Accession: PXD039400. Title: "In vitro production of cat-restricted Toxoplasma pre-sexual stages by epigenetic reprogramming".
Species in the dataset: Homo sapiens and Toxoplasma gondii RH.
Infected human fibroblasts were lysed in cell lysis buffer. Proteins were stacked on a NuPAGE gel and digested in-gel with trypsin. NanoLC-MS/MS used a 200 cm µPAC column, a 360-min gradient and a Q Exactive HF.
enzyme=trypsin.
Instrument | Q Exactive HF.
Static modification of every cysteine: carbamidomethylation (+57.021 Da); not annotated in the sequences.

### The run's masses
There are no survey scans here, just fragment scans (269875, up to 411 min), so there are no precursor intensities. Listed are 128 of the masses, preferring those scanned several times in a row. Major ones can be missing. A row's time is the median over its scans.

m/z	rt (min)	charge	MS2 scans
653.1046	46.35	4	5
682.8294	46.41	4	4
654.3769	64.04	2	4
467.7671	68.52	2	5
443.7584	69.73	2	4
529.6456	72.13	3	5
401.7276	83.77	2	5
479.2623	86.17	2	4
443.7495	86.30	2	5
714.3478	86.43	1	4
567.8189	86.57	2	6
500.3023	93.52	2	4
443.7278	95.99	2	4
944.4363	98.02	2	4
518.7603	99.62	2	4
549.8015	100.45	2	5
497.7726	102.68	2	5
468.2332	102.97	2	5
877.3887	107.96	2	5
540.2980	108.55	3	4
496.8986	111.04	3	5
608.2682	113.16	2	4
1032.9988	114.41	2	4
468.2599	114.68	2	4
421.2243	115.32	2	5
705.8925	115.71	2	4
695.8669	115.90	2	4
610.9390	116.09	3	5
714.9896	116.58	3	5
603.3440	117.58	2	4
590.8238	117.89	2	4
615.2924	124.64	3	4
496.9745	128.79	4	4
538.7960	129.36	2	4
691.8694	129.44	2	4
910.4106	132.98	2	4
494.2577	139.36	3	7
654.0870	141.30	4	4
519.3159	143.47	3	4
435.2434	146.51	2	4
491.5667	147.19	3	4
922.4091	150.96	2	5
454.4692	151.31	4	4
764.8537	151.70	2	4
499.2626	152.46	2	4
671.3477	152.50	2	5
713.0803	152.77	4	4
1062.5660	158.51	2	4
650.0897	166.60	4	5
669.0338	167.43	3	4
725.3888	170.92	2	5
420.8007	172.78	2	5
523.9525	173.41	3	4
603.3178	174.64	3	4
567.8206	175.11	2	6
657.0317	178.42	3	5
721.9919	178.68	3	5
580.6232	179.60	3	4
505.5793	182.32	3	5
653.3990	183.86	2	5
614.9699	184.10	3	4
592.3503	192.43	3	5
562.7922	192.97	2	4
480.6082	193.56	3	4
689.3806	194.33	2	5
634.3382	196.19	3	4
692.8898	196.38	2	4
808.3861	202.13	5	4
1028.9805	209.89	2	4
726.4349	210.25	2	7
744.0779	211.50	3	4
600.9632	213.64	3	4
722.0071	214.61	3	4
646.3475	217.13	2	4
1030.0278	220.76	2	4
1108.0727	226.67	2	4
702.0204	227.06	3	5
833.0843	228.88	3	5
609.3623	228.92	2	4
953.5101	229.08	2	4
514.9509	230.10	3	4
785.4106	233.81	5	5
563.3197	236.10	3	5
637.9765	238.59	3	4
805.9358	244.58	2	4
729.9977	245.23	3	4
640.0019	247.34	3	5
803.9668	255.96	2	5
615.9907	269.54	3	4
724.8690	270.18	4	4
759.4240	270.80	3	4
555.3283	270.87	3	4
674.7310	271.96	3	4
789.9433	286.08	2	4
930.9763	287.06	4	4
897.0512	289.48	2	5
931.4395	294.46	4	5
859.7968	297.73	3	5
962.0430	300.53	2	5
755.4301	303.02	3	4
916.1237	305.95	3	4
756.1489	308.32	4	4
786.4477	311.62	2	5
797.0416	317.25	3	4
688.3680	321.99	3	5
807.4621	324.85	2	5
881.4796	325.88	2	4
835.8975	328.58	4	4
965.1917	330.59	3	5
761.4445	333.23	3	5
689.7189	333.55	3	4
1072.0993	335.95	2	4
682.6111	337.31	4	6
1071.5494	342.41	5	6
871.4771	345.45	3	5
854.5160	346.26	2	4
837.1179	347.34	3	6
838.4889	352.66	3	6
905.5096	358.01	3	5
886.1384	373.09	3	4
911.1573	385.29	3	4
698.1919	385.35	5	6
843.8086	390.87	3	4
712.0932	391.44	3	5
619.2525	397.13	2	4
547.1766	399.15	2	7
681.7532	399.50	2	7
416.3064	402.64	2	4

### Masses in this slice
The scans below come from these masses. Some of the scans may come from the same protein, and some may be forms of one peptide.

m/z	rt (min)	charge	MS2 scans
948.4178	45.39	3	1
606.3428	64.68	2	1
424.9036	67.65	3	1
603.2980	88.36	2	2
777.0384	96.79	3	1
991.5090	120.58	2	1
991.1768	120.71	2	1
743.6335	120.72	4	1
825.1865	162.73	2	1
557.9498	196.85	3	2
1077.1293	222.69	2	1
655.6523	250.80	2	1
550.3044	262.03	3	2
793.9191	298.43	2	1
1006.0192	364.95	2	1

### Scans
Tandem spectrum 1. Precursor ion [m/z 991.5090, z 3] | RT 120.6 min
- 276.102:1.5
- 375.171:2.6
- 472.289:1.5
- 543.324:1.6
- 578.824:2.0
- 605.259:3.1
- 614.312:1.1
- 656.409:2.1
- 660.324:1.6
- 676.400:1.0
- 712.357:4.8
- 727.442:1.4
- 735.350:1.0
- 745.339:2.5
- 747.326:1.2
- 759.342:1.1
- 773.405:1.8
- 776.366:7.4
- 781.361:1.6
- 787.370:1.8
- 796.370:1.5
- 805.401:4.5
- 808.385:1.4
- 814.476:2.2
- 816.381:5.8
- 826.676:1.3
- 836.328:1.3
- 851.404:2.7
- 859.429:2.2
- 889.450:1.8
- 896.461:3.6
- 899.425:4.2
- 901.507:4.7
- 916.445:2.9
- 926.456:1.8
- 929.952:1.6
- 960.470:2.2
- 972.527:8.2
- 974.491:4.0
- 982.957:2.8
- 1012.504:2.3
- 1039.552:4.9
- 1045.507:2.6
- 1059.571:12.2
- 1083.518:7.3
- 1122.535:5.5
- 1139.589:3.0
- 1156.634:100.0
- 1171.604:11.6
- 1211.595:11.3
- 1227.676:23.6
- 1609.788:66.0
Putative peptide: DVFNEKPSKEEQEALAPSASSAIAPSLR at M+1
Assignment confidence: 0.90
Protein: peptidylprolyl isomerase (BN1205_011690, B9QIG7, Toxoplasma gondii)
Peak assignments: 472.289: y4, 543.324: y5, 578.824: y12++, 605.259: b5, 656.409: y6, 727.442: y7, 814.476: y8, 816.381: b14++, 899.425: b8-H2O, 901.507: y9, 1059.571: y11, 1139.589: y12-NH3, 1156.634: y12, 1227.676: y13

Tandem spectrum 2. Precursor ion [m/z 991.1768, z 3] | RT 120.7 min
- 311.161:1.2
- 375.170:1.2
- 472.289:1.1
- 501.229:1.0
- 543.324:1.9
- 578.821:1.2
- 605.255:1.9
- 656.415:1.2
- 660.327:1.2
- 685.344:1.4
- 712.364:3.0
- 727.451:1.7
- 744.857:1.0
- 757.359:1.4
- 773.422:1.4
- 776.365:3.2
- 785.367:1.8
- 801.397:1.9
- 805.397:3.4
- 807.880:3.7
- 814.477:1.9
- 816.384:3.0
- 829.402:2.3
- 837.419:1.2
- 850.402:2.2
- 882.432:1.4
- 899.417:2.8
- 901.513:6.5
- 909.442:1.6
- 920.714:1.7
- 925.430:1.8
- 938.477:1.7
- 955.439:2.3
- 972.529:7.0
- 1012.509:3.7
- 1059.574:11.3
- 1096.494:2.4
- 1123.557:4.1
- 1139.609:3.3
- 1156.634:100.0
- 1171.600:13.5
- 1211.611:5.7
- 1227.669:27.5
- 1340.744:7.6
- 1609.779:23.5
Putative peptide: DVFNEKPSKEEQEALAPSASSAIAPSLR
Assignment confidence: 0.90
Protein: peptidylprolyl isomerase (BN1205_011690, B9QIG7, Toxoplasma gondii)
Peak assignments: 472.289: y4, 501.229: internal-PSASSA, 543.324: y5, 578.821: y12++, 605.255: b5, 656.415: y6, 727.451: y7, 807.880: b14-NH3++, 814.477: y8, 816.384: b14++, 899.417: b8-H2O, 901.513: y9, 1059.574: y11, 1139.609: y12-NH3, 1156.634: y12, 1227.669: y13, 1340.744: y14

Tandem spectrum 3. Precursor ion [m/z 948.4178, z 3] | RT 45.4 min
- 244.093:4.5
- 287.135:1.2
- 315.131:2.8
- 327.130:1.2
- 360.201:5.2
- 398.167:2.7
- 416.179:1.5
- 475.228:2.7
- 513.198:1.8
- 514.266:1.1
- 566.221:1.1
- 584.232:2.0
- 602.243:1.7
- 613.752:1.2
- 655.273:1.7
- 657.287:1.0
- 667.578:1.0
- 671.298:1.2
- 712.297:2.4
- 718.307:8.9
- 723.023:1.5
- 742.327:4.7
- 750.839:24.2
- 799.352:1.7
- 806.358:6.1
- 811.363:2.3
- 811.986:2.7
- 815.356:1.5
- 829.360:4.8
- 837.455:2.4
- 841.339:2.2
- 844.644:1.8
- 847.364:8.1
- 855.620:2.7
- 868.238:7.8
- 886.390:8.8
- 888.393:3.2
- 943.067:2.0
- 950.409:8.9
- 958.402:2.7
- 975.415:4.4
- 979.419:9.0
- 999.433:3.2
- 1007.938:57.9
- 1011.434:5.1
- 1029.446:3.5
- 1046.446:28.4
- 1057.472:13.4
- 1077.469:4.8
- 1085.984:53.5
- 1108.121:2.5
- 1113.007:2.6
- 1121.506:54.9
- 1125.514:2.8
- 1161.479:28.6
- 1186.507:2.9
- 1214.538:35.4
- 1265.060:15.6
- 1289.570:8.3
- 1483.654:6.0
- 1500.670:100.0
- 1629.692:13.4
Putative peptide: AGDATGEAGVGGEAAEPNKDAQENEDGQR
Assignment confidence: 0.99
Protein: Uncharacterized protein (BN1205_034330, B9QGB4, Toxoplasma gondii)
Peak assignments: 244.093: b3, 287.135: a4, 315.131: b4, 360.201: y3, 398.167: b5-H2O, 416.179: b5, 475.228: y4, 584.232: b7-H2O, 602.243: b7, 655.273: b8-H2O, 712.297: b9-H2O, 718.307: y6, 742.327: y13-NH3++, 750.839: y13++, 806.358: y14-H2O++, 811.363: b10-H2O, 815.356: y14++, 829.360: b10, 847.364: y7, 886.390: b11, 958.402: y8-NH3, 975.415: y8, 979.419: y18++, 999.433: y19-NH3++, 1007.938: y19++, 1046.446: y9, 1057.472: y20++, 1077.469: y21-NH3++, 1085.984: y21++, 1113.007: y22-NH3++, 1121.506: y22++, 1161.479: y10, 1214.538: b15, 1265.060: y25++, 1289.570: y11, 1483.654: y13-NH3, 1500.670: y13, 1629.692: y14

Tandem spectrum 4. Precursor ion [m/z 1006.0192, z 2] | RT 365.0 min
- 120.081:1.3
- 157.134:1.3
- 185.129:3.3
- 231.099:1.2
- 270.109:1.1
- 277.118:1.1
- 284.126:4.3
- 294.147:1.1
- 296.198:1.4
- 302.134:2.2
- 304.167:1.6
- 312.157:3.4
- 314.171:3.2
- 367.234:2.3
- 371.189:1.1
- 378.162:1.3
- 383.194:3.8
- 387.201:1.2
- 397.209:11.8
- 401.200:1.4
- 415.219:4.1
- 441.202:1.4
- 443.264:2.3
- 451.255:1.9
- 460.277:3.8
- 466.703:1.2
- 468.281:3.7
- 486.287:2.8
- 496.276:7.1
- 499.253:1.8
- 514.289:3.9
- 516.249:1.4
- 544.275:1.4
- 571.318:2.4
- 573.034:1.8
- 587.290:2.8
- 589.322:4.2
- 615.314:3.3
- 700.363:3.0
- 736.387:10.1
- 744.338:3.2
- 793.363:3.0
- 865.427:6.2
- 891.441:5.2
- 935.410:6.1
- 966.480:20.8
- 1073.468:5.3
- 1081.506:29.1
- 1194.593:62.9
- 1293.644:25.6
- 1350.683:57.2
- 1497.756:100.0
Putative peptide: LAETVFGVLDTEFEEALK
Assignment confidence: 0.99
Protein: Uncharacterized protein (BN1205_034330, B9QGB4, Toxoplasma gondii)
Peak assignments: 120.081: immonium F, 157.134: a2, 185.129: b2, 231.099: internal-ET, 277.118: internal-EF, 284.126: internal-AET-H2O, 302.134: internal-AET, 304.167: internal-VFG, 314.171: b3, 397.209: b4-H2O, 415.219: b4, 460.277: y4, 496.276: b5-H2O, 514.289: b5, 589.322: y5, 700.363: b7-H2O, 736.387: y6, 865.427: y7, 966.480: y8, 1081.506: y9, 1194.593: y10, 1350.683: y12, 1497.756: y13

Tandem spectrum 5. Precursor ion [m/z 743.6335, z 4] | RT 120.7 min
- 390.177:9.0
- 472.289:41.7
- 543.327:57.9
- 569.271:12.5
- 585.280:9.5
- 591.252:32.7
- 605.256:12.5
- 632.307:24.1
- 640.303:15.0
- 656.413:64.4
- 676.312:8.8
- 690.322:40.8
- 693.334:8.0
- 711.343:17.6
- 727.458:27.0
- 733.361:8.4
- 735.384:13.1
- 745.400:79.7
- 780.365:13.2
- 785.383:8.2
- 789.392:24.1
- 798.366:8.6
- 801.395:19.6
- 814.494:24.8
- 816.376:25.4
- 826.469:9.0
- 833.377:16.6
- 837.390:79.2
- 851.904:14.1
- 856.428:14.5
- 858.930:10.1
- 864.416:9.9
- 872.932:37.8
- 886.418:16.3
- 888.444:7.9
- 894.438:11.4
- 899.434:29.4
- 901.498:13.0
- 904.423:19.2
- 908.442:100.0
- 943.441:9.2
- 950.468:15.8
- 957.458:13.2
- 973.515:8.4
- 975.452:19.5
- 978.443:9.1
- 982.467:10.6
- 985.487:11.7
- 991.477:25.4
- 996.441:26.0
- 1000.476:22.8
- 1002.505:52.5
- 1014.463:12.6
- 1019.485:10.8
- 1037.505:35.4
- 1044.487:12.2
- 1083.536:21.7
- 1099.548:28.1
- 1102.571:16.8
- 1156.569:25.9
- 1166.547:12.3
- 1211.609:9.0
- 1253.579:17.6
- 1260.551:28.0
Same neutral mass as scan 2, at another charge and at about the same time. The peaks in common include scan 2's b5, b14++, y4, y5, y6, y7, y8 and y9.
Putative peptide: DVFNEKPSKEEQEALAPSASSAIAPSLR
Assignment confidence: 0.90
Protein: peptidylprolyl isomerase (BN1205_011690, B9QIG7, Toxoplasma gondii)
Peak assignments: 472.289: y4, 543.327: y5, 605.256: b5, 656.413: y6, 727.458: y7, 733.361: b6, 814.494: y8, 816.376: b14++, 864.416: b15-NH3++, 872.932: b15++, 899.434: b8-H2O, 901.498: y9, 908.442: b16++, 991.477: b18-H2O++, 1000.476: b18++, 1156.569: b10-H2O
Looks chimeric with: YTPSGQAGAAASESLFVSNHAY/3 at m/z 743.35, with 390.177: y3, 591.252: y5, 690.322: y6, 833.377: b9, 837.390: y7, 904.423: b10, 975.452: b11, 1037.505: y9, 1166.547: y10, 1253.579: y11

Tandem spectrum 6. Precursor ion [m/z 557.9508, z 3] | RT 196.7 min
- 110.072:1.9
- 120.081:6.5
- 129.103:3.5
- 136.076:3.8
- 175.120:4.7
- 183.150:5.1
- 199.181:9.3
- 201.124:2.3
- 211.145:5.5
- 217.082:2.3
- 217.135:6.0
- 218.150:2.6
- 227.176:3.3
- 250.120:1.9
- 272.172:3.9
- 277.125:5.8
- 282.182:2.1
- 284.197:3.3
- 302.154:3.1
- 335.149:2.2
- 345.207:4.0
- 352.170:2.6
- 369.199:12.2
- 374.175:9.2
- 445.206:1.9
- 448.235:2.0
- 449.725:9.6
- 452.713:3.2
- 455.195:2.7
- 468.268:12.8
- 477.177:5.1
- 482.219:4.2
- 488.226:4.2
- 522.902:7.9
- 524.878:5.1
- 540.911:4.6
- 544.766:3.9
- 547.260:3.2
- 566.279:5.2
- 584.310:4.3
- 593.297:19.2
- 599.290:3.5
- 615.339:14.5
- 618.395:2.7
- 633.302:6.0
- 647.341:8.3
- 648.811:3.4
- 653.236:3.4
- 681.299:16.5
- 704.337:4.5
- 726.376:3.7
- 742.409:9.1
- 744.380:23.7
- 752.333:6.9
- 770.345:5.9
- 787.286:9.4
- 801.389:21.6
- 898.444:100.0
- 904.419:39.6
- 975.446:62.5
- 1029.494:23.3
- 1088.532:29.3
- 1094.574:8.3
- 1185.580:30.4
Putative peptide: LPFEPLACEFVHGR
Assignment confidence: 0.99
Protein: peptidylprolyl isomerase (BN1205_011690, B9QIG7, Toxoplasma gondii)
Peak assignments: 110.072: immonium H, 120.081: immonium F, 175.120: y1, 183.150: a2, 211.145: b2, 282.182: internal-PLA, 352.170: y3-NH3, 369.199: y3, 452.713: y7++, 468.268: y4, 488.226: y8++, 544.766: y9++, 584.310: b5, 593.297: y10++, 615.339: y5, 648.811: y11-H2O++, 726.376: y6-H2O, 744.380: y6, 904.419: y7, 975.446: y8, 1088.532: y9, 1185.580: y10

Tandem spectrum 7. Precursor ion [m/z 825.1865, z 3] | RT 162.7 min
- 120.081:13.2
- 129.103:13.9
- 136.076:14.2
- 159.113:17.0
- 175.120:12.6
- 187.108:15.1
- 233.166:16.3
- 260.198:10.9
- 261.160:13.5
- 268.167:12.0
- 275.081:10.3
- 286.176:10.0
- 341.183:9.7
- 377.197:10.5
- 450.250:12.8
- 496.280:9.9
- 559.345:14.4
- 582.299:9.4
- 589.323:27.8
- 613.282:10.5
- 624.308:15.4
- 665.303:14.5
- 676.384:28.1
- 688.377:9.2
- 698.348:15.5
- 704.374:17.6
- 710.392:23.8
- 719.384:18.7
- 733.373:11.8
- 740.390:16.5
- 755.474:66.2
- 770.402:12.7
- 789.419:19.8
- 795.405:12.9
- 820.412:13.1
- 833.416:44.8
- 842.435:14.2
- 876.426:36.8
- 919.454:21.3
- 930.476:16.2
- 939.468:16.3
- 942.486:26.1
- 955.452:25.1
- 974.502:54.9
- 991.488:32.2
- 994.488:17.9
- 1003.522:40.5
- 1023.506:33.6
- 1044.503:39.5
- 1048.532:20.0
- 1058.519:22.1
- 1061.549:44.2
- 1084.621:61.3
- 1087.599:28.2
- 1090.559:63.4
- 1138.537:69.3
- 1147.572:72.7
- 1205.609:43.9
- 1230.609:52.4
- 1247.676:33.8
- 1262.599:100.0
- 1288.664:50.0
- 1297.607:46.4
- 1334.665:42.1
Putative peptide: unknown

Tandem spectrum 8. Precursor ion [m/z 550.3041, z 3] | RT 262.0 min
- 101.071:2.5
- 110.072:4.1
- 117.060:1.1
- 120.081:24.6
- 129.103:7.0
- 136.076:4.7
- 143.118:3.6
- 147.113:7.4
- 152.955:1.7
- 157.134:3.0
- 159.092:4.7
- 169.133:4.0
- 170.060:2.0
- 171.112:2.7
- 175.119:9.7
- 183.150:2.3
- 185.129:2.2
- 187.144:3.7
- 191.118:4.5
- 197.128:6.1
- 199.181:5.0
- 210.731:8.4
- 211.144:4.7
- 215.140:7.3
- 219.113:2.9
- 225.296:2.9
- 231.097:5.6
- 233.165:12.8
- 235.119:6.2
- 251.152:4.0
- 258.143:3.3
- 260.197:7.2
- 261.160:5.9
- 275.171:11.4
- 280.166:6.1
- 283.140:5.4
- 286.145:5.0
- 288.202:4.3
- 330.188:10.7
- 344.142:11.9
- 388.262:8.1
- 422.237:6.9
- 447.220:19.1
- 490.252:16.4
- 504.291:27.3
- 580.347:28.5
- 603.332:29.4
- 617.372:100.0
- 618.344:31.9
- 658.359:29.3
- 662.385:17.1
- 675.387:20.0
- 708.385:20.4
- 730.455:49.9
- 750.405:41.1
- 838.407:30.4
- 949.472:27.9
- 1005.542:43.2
Putative peptide: KLETWQLFIDDLK
Assignment confidence: 0.99
Protein: Glycogen synthase, putative (BN1205_053240, V4YNZ5, Toxoplasma gondii)
Peak assignments: 101.071: immonium Q, 120.081: immonium F, 129.103: y1-H2O, 147.113: y1, 159.092: immonium W, 260.197: y2, 490.252: y4, 603.332: y5, 658.359: b5, 750.405: y6

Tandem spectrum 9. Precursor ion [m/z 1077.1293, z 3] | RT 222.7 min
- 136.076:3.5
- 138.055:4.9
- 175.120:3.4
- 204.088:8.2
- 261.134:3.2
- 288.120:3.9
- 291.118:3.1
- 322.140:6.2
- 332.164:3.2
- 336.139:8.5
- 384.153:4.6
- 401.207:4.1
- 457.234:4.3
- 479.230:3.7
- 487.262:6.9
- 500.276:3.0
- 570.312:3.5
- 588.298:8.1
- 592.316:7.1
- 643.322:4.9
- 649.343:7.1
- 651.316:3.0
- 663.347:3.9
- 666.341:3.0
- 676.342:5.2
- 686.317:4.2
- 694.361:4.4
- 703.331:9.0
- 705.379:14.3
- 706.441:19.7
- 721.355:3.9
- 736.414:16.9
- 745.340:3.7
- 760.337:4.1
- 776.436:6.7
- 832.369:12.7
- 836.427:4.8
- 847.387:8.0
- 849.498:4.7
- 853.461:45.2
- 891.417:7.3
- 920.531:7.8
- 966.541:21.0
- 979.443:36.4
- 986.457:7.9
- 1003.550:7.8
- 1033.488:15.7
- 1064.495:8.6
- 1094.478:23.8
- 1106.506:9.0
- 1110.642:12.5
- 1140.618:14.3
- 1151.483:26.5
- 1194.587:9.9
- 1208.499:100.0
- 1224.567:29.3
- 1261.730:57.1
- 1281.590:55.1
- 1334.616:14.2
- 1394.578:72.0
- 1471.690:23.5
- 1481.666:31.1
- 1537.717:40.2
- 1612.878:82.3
Putative peptide: GFMIQTGDPNGDGTGGESIWGGDFEDEFHR at M+1
Assignment confidence: 0.80
Runners-up: GFMIQTGDPN[Deamidated]GDGTGGESIWGGDFEDEFHR, probability 0.10
Protein: peptidylprolyl isomerase (BN1205_011690, B9QIG7, Toxoplasma gondii)
Peak assignments for the first candidate: 175.120: y1, 336.139: b3, 384.153: internal-GDPN, 588.298: y4, 703.331: y5, 745.340: y12-H2O++, 832.369: y6, 979.443: y7, 1094.478: y8, 1151.483: y9, 1208.499: y10, 1394.578: y11

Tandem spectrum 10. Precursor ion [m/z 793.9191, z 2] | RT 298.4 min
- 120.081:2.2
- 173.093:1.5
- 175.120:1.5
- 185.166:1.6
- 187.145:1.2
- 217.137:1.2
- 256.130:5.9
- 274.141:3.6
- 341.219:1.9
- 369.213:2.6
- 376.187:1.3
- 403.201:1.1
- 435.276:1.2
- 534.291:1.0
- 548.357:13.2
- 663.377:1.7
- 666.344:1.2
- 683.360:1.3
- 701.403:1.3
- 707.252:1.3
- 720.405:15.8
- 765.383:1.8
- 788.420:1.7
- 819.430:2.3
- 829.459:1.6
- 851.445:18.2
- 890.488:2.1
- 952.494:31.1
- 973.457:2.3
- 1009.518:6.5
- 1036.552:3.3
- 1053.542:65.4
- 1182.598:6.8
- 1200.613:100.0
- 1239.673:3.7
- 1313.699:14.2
Putative peptide: TATIFTTMGDIFIR
Assignment confidence: 0.99
Protein: peptidylprolyl isomerase (BN1205_011690, B9QIG7, Toxoplasma gondii)
Peak assignments: 120.081: immonium F, 173.093: b2, 175.120: y1, 256.130: b3-H2O, 274.141: b3, 369.213: b4-H2O, 376.187: internal-DIF, 435.276: y3, 534.291: b5, 548.357: y4, 663.377: y5, 720.405: y6, 851.445: y7, 952.494: y8, 1053.542: y9, 1182.598: y10-H2O, 1200.613: y10, 1313.699: y11

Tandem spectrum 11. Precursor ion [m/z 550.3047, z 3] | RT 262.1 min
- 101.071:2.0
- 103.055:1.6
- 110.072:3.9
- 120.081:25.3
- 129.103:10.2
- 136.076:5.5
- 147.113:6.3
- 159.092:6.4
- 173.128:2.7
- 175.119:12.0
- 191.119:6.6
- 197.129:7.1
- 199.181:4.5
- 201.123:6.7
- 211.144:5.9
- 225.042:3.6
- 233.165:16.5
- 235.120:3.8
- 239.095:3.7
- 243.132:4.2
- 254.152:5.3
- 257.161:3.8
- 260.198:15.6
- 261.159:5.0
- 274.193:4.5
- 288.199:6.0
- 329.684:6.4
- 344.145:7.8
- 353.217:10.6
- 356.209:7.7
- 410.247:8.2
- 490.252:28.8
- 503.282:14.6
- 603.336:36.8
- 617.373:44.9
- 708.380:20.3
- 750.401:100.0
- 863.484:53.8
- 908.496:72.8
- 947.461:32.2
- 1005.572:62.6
The same precursor as scan 8 and at about the same time. Recurring here: scan 8's y1, y2, y4, y5 and y6.
Putative peptide: KLETWQLFIDDLK
Assignment confidence: 0.99
Protein: Glycogen synthase, putative (BN1205_053240, V4YNZ5, Toxoplasma gondii)
Peak assignments: 101.071: immonium Q, 120.081: immonium F, 129.103: y1-H2O, 147.113: y1, 159.092: immonium W, 233.165: internal-LF-CO, 243.132: internal-LE, 260.198: y2, 261.159: internal-LF, 329.684: b5++, 344.145: internal-IDD, 353.217: b3-H2O, 490.252: y4, 603.336: y5, 750.401: y6, 863.484: y7

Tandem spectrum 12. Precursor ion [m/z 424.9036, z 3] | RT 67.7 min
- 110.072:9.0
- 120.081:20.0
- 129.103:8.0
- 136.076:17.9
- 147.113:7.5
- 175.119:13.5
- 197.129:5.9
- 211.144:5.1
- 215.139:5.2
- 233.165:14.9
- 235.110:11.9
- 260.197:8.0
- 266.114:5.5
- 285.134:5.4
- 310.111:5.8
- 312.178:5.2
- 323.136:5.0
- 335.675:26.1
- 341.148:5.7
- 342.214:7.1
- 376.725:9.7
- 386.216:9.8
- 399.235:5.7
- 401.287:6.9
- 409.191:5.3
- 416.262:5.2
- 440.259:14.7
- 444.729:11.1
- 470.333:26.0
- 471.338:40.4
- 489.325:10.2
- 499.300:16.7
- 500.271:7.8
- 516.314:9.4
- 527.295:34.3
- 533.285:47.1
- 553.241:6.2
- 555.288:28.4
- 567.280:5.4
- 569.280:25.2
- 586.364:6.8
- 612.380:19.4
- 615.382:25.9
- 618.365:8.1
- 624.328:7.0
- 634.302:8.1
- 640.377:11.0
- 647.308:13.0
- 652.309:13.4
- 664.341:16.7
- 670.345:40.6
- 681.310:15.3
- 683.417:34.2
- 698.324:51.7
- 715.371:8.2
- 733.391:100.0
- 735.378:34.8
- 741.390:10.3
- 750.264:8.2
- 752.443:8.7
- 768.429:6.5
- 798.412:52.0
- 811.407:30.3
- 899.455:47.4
Putative peptide: FIITGSVDGHVK
Assignment confidence: 0.99
Protein: peptidylprolyl isomerase (BN1205_011690, B9QIG7, Toxoplasma gondii)
Peak assignments: 110.072: immonium H, 120.081: immonium F, 129.103: y1-H2O, 147.113: y1, 233.165: a2, 440.259: y4, 555.288: y5, 741.390: y7, 798.412: y8, 899.455: y9
Looks chimeric with: LREQLQLLEEQHR/4 at m/z 423.74, with 175.119: y1, 312.178: y2, 399.235: b3, 527.295: b4, 569.280: y4, 640.377: b5, 698.324: y5, 811.407: y6

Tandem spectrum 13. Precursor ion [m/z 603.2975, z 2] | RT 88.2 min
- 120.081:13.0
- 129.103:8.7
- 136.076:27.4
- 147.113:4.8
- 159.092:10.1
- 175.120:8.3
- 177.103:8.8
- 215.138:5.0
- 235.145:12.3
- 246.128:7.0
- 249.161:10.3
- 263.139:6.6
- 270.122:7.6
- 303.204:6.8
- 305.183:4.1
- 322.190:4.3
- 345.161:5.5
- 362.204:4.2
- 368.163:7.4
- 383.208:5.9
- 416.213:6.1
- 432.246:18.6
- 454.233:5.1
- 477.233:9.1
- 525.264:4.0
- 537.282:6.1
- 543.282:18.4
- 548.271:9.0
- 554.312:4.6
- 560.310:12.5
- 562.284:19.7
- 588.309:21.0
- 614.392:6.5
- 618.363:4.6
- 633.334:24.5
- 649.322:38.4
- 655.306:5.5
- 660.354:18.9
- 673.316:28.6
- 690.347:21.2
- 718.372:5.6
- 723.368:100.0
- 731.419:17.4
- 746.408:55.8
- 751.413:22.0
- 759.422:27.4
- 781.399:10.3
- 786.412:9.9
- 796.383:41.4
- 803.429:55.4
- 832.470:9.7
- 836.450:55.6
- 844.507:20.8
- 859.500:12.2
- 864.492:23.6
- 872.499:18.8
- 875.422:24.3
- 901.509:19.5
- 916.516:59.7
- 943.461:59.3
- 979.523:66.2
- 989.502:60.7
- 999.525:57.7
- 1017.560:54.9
Putative peptide: VYFFTADSQK
Assignment confidence: 0.99
Protein: peptidylprolyl isomerase (BN1205_011690, B9QIG7, Toxoplasma gondii)
Peak assignments: 120.081: immonium F, 129.103: y1-H2O, 136.076: immonium Y, 147.113: y1, 235.145: a2, 263.139: b2, 362.204: y3, 477.233: y4, 548.271: y5, 649.322: y6, 796.383: y7, 943.461: y8
Looks chimeric with: GFYIYQEGVK/2 at m/z 602.31, with 303.204: y3, 368.163: b3, 432.246: y4, 560.310: y5, 723.368: y6, 836.450: y7, 999.525: y8

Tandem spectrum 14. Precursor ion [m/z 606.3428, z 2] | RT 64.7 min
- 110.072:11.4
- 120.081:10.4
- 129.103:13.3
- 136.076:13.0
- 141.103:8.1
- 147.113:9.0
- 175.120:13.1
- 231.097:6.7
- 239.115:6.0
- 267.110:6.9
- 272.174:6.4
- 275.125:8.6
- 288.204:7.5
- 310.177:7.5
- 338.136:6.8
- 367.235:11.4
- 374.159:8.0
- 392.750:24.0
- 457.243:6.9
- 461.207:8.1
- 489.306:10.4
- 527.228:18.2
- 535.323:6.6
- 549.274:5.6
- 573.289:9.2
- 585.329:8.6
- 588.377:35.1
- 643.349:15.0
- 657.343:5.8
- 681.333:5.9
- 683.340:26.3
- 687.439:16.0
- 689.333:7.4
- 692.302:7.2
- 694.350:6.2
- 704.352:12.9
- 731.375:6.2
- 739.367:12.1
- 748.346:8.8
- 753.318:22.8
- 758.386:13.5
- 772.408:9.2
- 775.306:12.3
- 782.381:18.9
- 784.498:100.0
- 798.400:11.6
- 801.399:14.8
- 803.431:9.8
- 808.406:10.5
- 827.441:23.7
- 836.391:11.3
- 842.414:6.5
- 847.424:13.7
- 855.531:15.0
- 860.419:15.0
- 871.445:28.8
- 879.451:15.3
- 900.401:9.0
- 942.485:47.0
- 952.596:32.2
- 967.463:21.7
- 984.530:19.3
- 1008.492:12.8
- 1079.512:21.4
Putative peptide: EEPAPVVAISAK at M+1
Assignment confidence: 0.99
Protein: peptidylprolyl isomerase (BN1205_011690, B9QIG7, Toxoplasma gondii)
Peak assignments: 129.103: y1-H2O, 147.113: y1, 231.097: a2, 338.136: b3-H2O, 367.235: internal-APVV, 392.750: y8++, 489.306: y5, 535.323: internal-PAPVVA, 588.377: y6, 687.439: y7, 704.352: b7-H2O, 784.498: y8, 855.531: y9, 952.596: y10

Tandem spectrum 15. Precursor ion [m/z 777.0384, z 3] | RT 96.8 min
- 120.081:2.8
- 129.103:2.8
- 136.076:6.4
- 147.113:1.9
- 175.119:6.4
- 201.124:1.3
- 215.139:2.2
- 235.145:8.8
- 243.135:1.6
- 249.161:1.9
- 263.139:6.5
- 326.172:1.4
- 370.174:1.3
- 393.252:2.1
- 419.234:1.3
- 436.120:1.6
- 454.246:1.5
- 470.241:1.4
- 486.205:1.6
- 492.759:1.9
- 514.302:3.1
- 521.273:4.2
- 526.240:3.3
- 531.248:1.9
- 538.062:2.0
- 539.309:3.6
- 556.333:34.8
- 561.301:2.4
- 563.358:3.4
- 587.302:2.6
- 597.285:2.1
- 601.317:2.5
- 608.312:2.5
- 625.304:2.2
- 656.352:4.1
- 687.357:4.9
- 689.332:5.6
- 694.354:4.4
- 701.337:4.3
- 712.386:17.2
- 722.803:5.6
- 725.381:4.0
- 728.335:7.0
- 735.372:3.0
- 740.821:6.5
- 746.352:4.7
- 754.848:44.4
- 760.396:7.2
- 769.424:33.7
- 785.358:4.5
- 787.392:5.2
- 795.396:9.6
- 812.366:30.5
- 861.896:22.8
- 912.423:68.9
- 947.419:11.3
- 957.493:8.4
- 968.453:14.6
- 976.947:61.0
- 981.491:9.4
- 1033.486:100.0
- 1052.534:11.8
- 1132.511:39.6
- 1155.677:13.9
Putative peptide: VYLETVDMYETAQNDPQRR at M+1
Assignment confidence: 0.99
Protein: peptidylprolyl isomerase (BN1205_011690, B9QIG7, Toxoplasma gondii)
Peak assignments: 136.076: immonium Y, 175.119: y1, 201.124: internal-TV, 215.139: internal-LE-CO, 235.145: a2, 243.135: internal-LE, 263.139: b2, 492.759: y8++, 539.309: y4-NH3, 556.333: y4, 689.332: y11++, 754.848: y12++, 812.366: y13++, 861.896: y14++, 912.423: y15++, 976.947: y16++, 1033.486: y17++

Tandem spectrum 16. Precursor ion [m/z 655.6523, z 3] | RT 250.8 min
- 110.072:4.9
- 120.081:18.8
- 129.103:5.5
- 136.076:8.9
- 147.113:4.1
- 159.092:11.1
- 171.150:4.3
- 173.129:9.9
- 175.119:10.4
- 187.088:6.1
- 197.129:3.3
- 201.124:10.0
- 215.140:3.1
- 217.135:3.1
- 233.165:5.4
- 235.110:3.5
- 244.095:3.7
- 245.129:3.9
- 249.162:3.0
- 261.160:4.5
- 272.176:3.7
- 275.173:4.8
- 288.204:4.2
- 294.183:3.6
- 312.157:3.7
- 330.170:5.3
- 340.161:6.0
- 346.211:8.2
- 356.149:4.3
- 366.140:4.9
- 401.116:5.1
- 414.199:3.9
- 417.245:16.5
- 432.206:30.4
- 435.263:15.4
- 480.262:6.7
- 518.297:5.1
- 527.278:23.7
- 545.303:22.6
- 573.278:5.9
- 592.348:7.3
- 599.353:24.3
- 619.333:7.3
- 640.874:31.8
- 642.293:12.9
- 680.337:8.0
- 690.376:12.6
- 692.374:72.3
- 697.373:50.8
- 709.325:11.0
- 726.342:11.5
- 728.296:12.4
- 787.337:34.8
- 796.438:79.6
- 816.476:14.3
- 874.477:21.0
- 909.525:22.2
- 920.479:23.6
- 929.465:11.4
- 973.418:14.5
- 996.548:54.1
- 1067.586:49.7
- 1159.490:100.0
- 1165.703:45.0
Putative peptide: SLGEETVGDTLETDTELR
Assignment confidence: 0.35
Protein: Uncharacterized protein (TGVEG_255700, A0A125YKW3, Toxoplasma gondii), if the peptide is right
Peak assignments: 173.129: a2, 175.119: y1, 201.124: b2, 288.204: y2, 417.245: y3, 432.206: y7++, 518.297: y4

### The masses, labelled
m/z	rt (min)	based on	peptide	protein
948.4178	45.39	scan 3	AGDATGEAGVGGEAAEPNKDAQENEDGQR	Uncharacterized protein (B9QGB4)
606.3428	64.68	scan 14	EEPAPVVAISAK at M+1	peptidylprolyl isomerase (B9QIG7)
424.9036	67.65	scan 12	FIITGSVDGHVK	peptidylprolyl isomerase (B9QIG7)
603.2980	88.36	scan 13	VYFFTADSQK	peptidylprolyl isomerase (B9QIG7)
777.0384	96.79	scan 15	VYLETVDMYETAQNDPQRR at M+1	peptidylprolyl isomerase (B9QIG7)
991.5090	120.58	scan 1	DVFNEKPSKEEQEALAPSASSAIAPSLR at M+1	peptidylprolyl isomerase (B9QIG7)
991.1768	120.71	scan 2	DVFNEKPSKEEQEALAPSASSAIAPSLR	peptidylprolyl isomerase (B9QIG7)
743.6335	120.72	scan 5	DVFNEKPSKEEQEALAPSASSAIAPSLR	peptidylprolyl isomerase (B9QIG7)
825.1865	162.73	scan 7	unassigned	-
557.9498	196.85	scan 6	LPFEPLACEFVHGR	peptidylprolyl isomerase (B9QIG7)
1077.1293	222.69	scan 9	GFMIQTGDPNGDGTGGESIWGGDFEDEFHR at M+1 (uncertain)	peptidylprolyl isomerase (B9QIG7)
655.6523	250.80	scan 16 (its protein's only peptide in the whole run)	SLGEETVGDTLETDTELR (only a guess)	Uncharacterized protein (A0A125YKW3), if the peptide is right (rests on one peptide)
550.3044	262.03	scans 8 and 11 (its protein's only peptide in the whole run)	KLETWQLFIDDLK	Glycogen synthase, putative (V4YNZ5) (rests on one peptide)
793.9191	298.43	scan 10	TATIFTTMGDIFIR	peptidylprolyl isomerase (B9QIG7)
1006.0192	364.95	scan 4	LAETVFGVLDTEFEEALK	Uncharacterized protein (B9QGB4)

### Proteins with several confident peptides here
- Scans 1, 2, 5, 6, 9, 10, 12, 13, 14 and 15: 8 peptides of peptidylprolyl isomerase (BN1205_011690, B9QIG7, Toxoplasma gondii). These scans cover residues 204-215, 276-301, 423-441, 561-570, 578-605, 609-622 and 655-684 of its 762 residues.
- Scans 3 and 4: 2 peptides of Uncharacterized protein (BN1205_034330, B9QGB4, Toxoplasma gondii). These scans cover residues 39-56 and 107-135 of its 194 residues.